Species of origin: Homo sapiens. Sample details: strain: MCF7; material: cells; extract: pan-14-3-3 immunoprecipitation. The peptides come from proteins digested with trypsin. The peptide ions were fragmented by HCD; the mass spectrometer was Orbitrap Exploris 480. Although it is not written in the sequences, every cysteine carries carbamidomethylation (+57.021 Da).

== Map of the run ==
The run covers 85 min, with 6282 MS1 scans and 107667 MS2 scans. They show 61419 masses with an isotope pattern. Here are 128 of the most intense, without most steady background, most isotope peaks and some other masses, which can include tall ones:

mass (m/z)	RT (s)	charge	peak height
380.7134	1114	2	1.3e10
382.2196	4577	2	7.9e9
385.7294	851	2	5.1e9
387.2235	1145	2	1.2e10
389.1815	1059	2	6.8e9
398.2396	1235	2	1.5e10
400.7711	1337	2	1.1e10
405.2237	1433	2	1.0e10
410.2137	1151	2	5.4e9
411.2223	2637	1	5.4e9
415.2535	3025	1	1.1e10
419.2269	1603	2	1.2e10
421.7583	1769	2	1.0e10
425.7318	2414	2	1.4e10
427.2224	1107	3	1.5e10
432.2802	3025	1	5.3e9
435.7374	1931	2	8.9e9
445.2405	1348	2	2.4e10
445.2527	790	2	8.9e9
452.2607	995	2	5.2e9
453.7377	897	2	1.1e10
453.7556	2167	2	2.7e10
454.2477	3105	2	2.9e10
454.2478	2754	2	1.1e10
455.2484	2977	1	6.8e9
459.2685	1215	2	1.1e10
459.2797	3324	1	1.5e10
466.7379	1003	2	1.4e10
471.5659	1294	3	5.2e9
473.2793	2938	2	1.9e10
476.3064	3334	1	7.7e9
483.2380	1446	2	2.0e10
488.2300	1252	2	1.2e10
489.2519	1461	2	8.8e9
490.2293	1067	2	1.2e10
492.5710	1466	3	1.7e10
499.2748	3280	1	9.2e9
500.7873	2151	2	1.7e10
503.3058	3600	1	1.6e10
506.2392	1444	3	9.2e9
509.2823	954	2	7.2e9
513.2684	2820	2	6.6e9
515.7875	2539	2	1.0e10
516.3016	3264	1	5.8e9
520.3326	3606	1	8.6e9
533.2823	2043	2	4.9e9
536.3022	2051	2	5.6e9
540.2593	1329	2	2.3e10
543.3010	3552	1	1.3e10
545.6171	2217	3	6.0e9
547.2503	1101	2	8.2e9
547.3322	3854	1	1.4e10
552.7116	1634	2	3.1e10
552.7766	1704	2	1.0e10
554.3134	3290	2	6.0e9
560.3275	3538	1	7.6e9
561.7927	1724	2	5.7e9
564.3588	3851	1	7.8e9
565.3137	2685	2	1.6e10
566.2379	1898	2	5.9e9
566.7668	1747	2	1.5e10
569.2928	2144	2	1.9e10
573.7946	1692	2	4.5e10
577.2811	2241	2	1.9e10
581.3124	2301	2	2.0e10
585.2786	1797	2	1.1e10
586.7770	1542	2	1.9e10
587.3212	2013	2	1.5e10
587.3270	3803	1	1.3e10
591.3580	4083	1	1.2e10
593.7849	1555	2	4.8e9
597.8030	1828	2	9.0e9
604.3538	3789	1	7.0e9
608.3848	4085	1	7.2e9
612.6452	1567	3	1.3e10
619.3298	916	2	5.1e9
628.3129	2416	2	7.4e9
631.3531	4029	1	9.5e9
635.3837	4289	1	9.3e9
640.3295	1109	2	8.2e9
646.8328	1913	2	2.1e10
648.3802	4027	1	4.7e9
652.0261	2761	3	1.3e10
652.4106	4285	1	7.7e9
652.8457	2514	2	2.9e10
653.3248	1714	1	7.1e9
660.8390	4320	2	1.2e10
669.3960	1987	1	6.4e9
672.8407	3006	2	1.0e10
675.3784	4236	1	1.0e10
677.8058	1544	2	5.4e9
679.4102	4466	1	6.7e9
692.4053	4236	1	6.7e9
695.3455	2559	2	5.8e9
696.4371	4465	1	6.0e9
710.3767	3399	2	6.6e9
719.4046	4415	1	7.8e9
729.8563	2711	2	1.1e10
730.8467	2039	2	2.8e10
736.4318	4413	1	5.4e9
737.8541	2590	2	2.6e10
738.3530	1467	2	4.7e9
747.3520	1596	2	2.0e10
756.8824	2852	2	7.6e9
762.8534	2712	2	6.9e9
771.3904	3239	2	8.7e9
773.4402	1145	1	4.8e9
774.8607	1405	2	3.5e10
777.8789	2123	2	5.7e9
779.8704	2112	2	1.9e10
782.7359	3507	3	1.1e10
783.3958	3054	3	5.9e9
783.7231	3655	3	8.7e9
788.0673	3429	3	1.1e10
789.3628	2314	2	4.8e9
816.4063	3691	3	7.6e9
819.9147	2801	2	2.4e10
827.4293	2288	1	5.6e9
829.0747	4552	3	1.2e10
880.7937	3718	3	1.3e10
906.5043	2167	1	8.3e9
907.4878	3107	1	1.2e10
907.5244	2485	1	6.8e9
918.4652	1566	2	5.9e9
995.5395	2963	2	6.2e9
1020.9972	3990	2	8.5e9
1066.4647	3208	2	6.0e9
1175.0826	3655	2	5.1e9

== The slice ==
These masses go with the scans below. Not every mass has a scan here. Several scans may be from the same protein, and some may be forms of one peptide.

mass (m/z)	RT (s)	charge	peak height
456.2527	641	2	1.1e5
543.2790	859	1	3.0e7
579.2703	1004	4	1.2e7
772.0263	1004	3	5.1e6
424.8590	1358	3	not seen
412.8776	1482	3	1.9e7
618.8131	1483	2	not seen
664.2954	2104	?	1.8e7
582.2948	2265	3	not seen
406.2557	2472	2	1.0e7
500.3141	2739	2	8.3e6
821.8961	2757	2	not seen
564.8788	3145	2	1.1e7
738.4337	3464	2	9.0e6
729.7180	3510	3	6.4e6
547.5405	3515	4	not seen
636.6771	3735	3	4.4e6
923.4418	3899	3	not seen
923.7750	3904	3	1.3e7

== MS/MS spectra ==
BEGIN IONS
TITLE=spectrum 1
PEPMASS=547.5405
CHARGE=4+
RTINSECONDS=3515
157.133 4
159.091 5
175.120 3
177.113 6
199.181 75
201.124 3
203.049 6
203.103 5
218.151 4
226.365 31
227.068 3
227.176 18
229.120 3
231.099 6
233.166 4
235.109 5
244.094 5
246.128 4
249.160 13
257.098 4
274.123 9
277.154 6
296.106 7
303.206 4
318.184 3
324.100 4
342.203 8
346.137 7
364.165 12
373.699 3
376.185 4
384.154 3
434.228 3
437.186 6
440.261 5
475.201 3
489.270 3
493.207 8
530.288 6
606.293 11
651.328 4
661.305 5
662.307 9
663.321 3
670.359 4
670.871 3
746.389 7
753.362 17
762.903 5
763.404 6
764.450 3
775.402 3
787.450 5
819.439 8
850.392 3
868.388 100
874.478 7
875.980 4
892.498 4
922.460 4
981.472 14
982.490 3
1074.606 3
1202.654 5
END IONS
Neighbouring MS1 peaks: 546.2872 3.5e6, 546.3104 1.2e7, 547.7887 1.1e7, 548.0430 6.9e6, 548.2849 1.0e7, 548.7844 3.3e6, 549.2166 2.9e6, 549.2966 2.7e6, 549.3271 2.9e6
Best candidate: LCYLIGQHGASLSSFLHGVK
Match confidence: fairly confident, 90%
Peak annotations:
246.13  a2
274.12  b2
303.21  y3
342.20  y6-NH3++
437.19  b3
440.26  y4
670.36  y13++
762.90  y15++
763.40  y15++ 13C
787.45  y7
819.44  y16++
874.48  y8
875.98  y17++
1074.61  y10
1202.65  y12

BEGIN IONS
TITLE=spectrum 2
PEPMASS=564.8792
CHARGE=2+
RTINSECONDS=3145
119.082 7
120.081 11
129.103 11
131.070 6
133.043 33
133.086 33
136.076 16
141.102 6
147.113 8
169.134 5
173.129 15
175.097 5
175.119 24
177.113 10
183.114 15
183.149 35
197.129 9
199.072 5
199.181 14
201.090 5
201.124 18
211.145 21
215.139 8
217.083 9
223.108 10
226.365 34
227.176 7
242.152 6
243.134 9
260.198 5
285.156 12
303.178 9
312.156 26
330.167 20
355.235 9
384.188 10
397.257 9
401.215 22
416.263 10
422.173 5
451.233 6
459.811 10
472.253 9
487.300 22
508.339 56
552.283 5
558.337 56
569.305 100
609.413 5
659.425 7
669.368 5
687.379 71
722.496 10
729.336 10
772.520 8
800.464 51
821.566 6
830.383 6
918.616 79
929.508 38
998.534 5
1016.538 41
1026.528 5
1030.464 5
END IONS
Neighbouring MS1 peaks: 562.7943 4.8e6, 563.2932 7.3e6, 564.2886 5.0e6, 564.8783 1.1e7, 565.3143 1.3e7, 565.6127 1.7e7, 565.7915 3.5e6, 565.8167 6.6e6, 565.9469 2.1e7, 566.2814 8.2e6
Best candidate: LPPVLLVHLK
Match confidence: fairly confident, 85%
Runners-up: LPPVLVLHLK - doubtful, 15%
The evidence is split between these peptides.
Peak annotations (top candidate):
129.10  y1-H2O
147.11  y1
183.15  a2
211.15  b2
260.20  y2
397.26  y3
459.81  y8++
508.34  y9++
609.41  y5
659.43  int PVLLVH
722.50  y6
821.57  y7
918.62  y8
Likely also present: LSELEAALQR [z=2] - y1 175.12, b2 201.12, y2 303.18, b3 330.17, y3 416.26, y4 487.30, y5 558.34, y6 687.38, y7 800.46, y8 929.51, y9 1016.54

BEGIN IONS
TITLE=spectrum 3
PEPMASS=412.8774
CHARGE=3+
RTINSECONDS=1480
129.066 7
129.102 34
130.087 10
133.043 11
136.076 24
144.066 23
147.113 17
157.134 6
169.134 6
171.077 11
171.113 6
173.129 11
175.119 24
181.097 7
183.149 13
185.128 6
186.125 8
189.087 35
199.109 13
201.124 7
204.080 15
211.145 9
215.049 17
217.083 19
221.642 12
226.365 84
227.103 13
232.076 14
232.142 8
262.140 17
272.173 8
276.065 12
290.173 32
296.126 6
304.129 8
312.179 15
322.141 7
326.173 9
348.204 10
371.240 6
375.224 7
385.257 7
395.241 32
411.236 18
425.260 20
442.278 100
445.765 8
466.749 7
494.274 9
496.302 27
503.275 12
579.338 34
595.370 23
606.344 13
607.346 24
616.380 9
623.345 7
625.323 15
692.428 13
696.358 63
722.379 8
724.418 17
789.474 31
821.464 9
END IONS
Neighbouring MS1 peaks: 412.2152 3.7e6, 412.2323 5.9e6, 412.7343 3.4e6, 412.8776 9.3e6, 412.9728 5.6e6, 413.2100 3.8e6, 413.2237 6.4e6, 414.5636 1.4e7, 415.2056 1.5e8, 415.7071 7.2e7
Best candidate: ACDTPLHPLGR
Match confidence: confident, 99%
Peak annotations:
133.04  imm. C(cam)
175.12  y1
204.08  a2
221.64  y4++
232.08  b2
232.14  y2
290.17  y5++
348.20  int PLH
395.24  y7++
442.28  y4
445.77  y8++
494.27  y9-H2O++
503.28  y9++
579.34  y5
692.43  y6
789.47  y7
Likely also present: DTGKTPVEPEVAIHR [z=4] - b2 217.08, y2 312.18, y3 425.26, y4 496.30, y5 595.37, y7 821.46

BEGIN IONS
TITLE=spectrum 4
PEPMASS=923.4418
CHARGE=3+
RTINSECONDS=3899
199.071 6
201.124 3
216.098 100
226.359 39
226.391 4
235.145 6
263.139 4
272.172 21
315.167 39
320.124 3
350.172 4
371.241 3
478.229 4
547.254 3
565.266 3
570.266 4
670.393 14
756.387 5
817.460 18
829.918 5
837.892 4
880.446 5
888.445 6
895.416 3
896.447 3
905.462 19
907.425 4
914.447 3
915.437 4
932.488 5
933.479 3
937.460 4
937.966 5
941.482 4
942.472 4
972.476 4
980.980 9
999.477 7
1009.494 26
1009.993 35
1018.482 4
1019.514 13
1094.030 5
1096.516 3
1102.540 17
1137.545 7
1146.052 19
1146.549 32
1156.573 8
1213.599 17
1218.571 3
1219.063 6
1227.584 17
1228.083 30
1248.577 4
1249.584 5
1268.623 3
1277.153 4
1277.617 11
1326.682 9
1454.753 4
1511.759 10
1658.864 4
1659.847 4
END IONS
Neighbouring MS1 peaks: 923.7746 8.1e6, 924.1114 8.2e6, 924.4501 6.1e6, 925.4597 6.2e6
Best candidate: SQVYSWGSNTFGQLGHSDFPTTVPR
Match confidence: confident, 99%
Peak annotations:
199.07  b2-NH3
201.12  int TV
216.10  b2
235.15  int VY-CO
263.14  int VY
272.17  y2
315.17  b3
350.17  int VYS
371.24  y3
478.23  b4
547.25  b5-H2O
565.27  b5
670.39  y6
756.39  y14++
817.46  y7
829.92  y15++
880.45  y16++
932.49  y8
937.46  y17++
937.97  y17++ 13C
972.48  y18-NH3++
980.98  y18++
1009.49  y19++
1009.99  y19++ 13C
1019.51  y9
1094.03  y20-NH3++
1102.54  y20++
1137.55  y21-NH3++
1146.05  y21++
1146.55  y21++ 13C
1156.57  y10
1213.60  y11
1218.57  y22-H2O++
1219.06  y22-NH3++
1227.58  y22++
1228.08  y22++ 13C
1326.68  y12
1454.75  y13
1511.76  y14

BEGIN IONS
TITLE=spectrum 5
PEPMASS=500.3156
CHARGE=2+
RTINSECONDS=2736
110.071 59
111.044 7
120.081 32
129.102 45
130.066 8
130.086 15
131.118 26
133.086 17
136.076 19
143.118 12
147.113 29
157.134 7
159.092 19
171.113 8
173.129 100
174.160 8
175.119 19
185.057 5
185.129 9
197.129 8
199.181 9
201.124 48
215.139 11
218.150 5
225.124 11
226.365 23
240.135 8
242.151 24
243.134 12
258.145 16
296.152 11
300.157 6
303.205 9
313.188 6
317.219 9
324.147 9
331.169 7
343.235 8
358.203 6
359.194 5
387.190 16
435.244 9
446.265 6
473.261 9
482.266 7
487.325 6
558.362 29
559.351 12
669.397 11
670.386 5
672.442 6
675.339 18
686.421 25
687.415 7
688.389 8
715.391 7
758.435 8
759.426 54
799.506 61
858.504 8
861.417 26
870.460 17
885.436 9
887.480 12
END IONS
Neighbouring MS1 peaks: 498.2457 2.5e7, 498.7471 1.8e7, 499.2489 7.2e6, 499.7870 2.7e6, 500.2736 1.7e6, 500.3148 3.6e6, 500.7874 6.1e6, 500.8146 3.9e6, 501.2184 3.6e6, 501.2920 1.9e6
Best candidate: TVLQAALGVK
Match confidence: confident, 99%
Peak annotations:
129.10  y1-H2O
130.09  y1-NH3
147.11  y1
173.13  a2
201.12  b2
242.15  int ALG
303.21  y3
313.19  int LQA
487.33  y5
558.36  y6
669.40  y7-NH3
686.42  y7
799.51  y8

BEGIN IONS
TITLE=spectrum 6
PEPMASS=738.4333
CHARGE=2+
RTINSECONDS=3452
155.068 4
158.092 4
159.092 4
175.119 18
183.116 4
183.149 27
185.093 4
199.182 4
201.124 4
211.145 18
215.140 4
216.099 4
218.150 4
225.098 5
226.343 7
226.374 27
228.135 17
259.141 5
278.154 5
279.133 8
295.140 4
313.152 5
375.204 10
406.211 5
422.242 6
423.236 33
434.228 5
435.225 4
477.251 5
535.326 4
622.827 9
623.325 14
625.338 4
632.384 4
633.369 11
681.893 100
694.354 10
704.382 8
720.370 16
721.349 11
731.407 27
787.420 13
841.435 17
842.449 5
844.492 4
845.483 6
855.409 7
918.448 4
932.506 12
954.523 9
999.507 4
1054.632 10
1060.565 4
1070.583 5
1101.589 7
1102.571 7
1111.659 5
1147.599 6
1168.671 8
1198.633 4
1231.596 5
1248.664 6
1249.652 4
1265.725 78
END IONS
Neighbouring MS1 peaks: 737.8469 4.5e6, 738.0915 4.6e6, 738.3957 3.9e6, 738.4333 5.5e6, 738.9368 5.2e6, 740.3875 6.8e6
Best candidate: LPPGGPLLPSASLTR
Match confidence: confident, 99%
Peak annotations:
158.09  y1-NH3
175.12  y1
183.15  a2
185.09  int PS
201.12  int SL
211.15  b2
215.14  int LT
259.14  y2-NH3
406.21  int PPGGP
422.24  b5
535.33  int PGGPLL
632.38  b7
633.37  y13++
681.89  y14++
731.41  y7
844.49  y8
1054.63  y10
1111.66  y11
1168.67  y12
1265.73  y13

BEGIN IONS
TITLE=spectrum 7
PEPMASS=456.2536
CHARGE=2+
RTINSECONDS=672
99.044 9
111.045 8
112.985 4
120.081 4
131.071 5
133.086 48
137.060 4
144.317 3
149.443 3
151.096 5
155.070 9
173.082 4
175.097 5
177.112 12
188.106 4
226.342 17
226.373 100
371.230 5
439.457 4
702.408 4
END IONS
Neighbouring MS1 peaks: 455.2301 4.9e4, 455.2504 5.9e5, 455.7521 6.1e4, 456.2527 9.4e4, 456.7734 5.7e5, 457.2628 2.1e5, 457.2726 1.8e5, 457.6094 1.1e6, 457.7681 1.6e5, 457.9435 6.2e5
Best candidate: none found

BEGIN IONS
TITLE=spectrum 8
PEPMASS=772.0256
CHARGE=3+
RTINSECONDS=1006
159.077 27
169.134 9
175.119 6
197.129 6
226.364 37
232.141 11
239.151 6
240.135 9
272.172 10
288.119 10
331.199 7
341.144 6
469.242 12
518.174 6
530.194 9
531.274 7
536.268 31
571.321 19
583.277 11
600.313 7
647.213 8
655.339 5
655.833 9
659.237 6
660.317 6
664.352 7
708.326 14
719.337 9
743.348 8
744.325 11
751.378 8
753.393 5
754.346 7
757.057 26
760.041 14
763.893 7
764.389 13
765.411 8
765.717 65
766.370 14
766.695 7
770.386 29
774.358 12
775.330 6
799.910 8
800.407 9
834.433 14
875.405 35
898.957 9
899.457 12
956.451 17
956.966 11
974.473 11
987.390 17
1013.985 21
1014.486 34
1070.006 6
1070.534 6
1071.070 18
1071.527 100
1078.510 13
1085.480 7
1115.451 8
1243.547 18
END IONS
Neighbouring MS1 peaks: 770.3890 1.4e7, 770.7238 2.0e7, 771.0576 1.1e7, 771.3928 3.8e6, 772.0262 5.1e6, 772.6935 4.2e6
Best candidate: SAEDDEKPDQKPVTNECVPR
Match confidence: confident, 99%
Peak annotations:
159.08  b2
169.13  int PV-CO
175.12  y1
197.13  int PV
272.17  y2
288.12  b3
341.14  int PDQ
469.24  int KPDQ
518.17  b5
531.27  y4
536.27  y9++
600.31  y10++
647.21  b6
655.34  y11-H2O++
655.83  y11-NH3++
660.32  y5
664.35  y11++
719.34  y18+++
770.39  y13++
774.36  y6
834.43  y14++
875.41  y7
898.96  y15++
899.46  y15++ 13C
974.47  y8
987.39  b9
1013.99  y17++
1014.49  y17++ 13C
1071.53  y9
1078.51  y18++
1115.45  b10
1243.55  b11

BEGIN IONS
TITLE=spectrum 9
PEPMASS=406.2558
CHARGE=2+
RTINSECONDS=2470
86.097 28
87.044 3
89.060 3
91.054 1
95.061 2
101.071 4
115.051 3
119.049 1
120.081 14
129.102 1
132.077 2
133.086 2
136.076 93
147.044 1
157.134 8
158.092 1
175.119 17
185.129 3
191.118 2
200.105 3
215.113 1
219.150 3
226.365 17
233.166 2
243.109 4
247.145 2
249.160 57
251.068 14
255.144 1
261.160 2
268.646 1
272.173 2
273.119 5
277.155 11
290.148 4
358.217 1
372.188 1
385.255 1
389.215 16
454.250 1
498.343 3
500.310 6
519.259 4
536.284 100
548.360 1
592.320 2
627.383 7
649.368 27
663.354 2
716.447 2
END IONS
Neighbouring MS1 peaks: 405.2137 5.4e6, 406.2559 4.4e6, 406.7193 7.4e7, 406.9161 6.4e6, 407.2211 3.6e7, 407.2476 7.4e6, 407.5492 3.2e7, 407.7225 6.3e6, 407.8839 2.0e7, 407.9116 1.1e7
Best candidate: ALEIIPR
Match confidence: doubtful, 35%
Runners-up: ALELLPR - doubtful, 35%
Leucine and isoleucine cannot be told apart here.
Peak annotations (top candidate):
86.10  imm. L/I
157.13  a2
158.09  y1-NH3
175.12  y1
185.13  b2
255.14  y2-NH3
272.17  y2
385.26  y3
498.34  y4
627.38  y5

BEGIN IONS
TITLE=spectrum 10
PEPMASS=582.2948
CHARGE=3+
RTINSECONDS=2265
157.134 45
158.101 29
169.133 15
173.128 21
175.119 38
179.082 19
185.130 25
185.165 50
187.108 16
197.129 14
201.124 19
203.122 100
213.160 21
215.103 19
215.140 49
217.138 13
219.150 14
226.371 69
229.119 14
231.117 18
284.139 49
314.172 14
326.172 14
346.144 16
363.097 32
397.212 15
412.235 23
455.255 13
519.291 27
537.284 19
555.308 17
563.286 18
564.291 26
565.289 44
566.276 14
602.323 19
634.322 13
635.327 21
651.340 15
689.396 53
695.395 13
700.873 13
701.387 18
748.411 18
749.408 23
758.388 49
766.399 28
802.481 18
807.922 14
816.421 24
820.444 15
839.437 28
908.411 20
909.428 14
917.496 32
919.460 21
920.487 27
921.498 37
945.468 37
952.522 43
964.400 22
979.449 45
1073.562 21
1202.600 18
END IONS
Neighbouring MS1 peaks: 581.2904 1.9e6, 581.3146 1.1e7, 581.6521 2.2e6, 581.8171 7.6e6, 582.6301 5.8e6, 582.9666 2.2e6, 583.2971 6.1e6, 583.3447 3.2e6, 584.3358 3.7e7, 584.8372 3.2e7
Best candidate: no peptide assigned

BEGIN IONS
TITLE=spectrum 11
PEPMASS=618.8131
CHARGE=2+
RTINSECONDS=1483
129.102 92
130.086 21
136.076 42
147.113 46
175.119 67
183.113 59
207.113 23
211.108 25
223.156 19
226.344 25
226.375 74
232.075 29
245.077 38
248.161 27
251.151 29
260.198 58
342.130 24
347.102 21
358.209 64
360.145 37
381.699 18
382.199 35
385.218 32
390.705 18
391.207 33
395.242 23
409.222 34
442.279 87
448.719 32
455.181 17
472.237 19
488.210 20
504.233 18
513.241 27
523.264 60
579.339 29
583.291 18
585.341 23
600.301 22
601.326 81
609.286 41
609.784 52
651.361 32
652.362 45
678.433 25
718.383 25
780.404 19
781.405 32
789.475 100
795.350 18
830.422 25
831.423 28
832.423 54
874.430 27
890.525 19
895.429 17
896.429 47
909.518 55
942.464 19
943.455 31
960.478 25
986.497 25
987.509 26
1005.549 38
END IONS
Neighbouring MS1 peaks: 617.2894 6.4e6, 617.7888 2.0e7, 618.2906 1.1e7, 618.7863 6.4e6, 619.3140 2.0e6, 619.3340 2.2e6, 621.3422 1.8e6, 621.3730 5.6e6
The same neutral mass as scan 3, at another charge and at about the same time. Shared peaks include that scan's b2, y1, y4, y5, y7 and y7++.
Best candidate: ACDTPLHPLGR
Match confidence: confident, 99%
Peak annotations:
175.12  y1
232.08  b2
347.10  b3
395.24  y7++
442.28  y4
579.34  y5
583.29  y10++
789.48  y7
795.35  b7
890.53  y8
1005.55  y9

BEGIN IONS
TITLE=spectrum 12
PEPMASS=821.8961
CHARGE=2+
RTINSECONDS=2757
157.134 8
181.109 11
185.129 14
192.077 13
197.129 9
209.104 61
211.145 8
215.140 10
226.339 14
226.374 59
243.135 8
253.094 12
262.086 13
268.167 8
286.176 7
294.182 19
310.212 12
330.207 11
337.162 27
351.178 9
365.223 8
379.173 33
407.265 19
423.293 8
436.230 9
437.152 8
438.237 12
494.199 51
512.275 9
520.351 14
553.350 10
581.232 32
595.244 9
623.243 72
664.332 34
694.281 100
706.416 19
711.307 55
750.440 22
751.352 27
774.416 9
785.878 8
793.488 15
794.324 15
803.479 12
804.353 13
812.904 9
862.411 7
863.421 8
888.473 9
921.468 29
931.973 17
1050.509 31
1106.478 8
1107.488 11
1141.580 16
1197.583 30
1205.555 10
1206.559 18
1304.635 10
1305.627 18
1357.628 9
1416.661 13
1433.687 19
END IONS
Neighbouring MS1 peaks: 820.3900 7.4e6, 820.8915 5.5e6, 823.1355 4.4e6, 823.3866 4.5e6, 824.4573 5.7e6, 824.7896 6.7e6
Best candidate: LATCFEVASPEYQK
Match confidence: confident, 99%
Peak annotations:
157.13  a2
185.13  b2
268.17  b3-H2O
286.18  b3
438.24  y3
664.33  y5
921.47  y8
1050.51  y9
1197.58  y10
1205.56  b11
1357.63  y11

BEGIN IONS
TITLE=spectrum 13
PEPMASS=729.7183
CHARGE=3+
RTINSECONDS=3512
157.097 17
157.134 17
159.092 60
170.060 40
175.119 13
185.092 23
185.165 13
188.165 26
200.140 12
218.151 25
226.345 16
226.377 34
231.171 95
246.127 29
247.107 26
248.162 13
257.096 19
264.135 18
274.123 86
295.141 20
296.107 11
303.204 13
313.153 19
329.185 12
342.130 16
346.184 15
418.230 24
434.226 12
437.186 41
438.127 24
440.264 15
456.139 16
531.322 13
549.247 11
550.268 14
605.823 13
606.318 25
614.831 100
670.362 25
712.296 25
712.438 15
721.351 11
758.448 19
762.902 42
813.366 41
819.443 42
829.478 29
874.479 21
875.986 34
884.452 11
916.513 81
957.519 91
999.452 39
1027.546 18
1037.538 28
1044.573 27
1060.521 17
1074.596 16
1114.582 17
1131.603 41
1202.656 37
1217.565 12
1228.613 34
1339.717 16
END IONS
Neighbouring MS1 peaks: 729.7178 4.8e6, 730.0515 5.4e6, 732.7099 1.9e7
The same neutral mass as scan 1, at another charge and at about the same time. Shared peaks include that scan's y4, y8, y10, y12, y13++, y15++, y16++ and y17++.
Best candidate: LCYLIGQHGASLSSFLHGVK
Match confidence: confident, 99%
Peak annotations:
246.13  a2
274.12  b2
303.20  y3
329.19  int GASL
437.19  b3
440.26  y4
550.27  b4
670.36  y13++
762.90  y15++
819.44  y16++
874.48  y8
875.99  y17++
957.52  y18++
1037.54  y19++
1074.60  y10
1202.66  y12
1339.72  y13

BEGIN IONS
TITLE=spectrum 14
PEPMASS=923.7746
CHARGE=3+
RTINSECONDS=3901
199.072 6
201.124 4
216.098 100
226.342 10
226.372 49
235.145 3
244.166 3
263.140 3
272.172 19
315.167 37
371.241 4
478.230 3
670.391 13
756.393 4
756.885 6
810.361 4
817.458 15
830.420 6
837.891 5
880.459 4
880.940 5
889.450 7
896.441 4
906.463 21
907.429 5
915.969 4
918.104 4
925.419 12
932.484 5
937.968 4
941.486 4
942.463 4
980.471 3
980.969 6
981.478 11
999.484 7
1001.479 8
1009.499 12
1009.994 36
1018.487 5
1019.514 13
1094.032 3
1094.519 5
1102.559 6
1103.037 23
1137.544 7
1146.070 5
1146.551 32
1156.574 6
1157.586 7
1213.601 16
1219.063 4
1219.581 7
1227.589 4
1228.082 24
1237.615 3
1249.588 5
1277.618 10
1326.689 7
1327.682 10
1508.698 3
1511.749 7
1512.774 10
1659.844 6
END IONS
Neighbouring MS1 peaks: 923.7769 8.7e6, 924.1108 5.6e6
Relative to scan 4, the neutral mass is about 1.00 Da heavier. The peaks in common include that scan's y3, y6, y7, y8, y9, y10, y11 and y12. Shifted by that mass, divided by the ion's charge: that scan's y14 to 1512.77, y14++ to 756.89, y15++ to 830.42, y16++ to 880.94, y17++ to 937.97.
Best candidate: SQVYSWGSNTFGQ[Deamidated]LGHSDFPTTVPR
Match confidence: fairly confident, 90%
Peak annotations:
199.07  b2-NH3
201.12  int TV
216.10  b2
235.15  int VY-CO
263.14  int VY
272.17  y2
315.17  b3
371.24  y3
478.23  b4
670.39  y6
756.89  y14++
817.46  y7
830.42  y15++
880.94  y16++
918.10  prec-NH3+++
932.48  y8
937.97  y17++
981.48  y18++
1001.48  y19-NH3++
1009.99  y19++
1019.51  y9
1094.03  y20-H2O++
1094.52  y20-NH3++
1103.04  y20++
1137.54  y21-H2O++
1146.55  y21++
1156.57  y10
1157.59  y10 13C
1213.60  y11
1219.06  y22-H2O++
1219.58  y22-NH3++
1228.08  y22++
1249.59  b23++
1277.62  y23++
1326.69  y12
1327.68  y12 13C
1512.77  y14
1659.84  y15

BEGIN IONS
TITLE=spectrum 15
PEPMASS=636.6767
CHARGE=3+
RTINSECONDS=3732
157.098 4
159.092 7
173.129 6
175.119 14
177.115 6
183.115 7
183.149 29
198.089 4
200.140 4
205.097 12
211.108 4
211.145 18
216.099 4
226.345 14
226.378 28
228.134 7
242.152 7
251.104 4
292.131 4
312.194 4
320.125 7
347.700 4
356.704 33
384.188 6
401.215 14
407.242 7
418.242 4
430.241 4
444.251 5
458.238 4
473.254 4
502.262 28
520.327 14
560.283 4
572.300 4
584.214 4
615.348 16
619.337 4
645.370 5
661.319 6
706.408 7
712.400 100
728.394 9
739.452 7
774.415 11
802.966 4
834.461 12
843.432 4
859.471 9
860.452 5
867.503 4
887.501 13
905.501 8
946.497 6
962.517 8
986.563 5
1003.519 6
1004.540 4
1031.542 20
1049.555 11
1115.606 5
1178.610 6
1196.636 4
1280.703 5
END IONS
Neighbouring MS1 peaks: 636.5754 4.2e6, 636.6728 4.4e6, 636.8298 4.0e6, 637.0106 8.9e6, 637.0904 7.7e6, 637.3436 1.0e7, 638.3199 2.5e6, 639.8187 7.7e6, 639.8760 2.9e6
Best candidate: GLVHIWQAGSFPITPER
Match confidence: confident, 99%
Peak annotations:
159.09  imm. W
175.12  y1
183.15  int PI-CO
198.09  int AGS-H2O
211.15  int PI
216.10  int AGS
292.13  int GSF
312.19  int PIT
347.70  y6-H2O++
356.70  y6++
384.19  y3-NH3
401.22  y3
407.24  b4
430.24  y7++
444.25  b8-H2O++
473.25  b9-NH3++
502.26  y4
520.33  b5
615.35  y5
706.41  b6
712.40  y6
834.46  b7
859.47  y7
860.45  y15-H2O++
887.50  b8-H2O
905.50  b8
946.50  y8
962.52  b9
1003.52  y9
1031.54  b10-H2O
1049.56  b10
1178.61  b11-H2O
1196.64  b11

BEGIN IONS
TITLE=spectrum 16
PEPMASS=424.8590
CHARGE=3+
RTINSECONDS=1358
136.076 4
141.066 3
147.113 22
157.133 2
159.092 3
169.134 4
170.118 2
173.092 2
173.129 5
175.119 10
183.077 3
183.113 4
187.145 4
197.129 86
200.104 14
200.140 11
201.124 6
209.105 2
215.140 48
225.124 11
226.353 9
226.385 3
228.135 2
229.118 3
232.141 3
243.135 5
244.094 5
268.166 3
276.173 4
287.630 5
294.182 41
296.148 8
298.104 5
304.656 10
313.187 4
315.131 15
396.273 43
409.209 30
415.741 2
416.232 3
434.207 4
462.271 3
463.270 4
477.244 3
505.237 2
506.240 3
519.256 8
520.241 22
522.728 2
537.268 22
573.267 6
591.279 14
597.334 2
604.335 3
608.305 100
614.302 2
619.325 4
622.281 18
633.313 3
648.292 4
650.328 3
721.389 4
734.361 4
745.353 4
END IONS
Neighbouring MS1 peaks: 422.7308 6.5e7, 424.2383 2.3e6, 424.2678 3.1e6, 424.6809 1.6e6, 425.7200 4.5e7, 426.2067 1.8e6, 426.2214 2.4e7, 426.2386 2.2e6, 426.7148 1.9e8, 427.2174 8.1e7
Best candidate: LDWDEHSSAGR
Match confidence: fairly confident, 90%
Peak annotations:
159.09  imm. W
175.12  y1
201.12  a2
229.12  b2
232.14  y2
477.24  y5
522.73  y9++
614.30  y6

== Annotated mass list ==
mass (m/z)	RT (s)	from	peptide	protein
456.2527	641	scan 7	unknown	-
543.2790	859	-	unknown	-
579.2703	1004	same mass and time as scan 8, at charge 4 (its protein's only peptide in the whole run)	SAEDDEKPDQKPVTNECVPR	SYTL2 (or a close relative) (rests on one peptide)
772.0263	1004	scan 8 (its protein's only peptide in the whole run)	SAEDDEKPDQKPVTNECVPR	SYTL2 (or a close relative) (rests on one peptide)
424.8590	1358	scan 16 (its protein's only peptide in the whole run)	LDWDEHSSAGR	CLK1 (or a close relative) (rests on one peptide)
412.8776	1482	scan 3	ACDTPLHPLGR	ALS2
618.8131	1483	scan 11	ACDTPLHPLGR	ALS2
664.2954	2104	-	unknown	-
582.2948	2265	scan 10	unknown	-
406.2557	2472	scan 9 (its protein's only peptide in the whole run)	ALEIIPR (only a guess)	CCT7 (or a close relative), if the peptide is right (rests on one peptide)
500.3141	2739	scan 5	TVLQAALGVK	ALS2
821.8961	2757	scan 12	LATCFEVASPEYQK	ALS2
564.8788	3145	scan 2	LPPVLLVHLK	USP8
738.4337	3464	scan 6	LPPGGPLLPSASLTR	CRTC1
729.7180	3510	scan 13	LCYLIGQHGASLSSFLHGVK	ALS2
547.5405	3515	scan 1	LCYLIGQHGASLSSFLHGVK	ALS2
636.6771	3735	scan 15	GLVHIWQAGSFPITPER	ALS2
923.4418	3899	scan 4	SQVYSWGSNTFGQLGHSDFPTTVPR	ALS2
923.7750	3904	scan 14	SQVYSWGSNTFGQ[Deamidated]LGHSDFPTTVPR	ALS2

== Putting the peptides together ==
- Scans 1, 3, 4, 5, 11, 12, 13, 14 and 15: 6 peptides of Alsin (ALS2, Q96Q42). These scans cover residues 18-34, 42-51, 578-602, 745-764, 854-867 and 1375-1385 of its 1657 residues.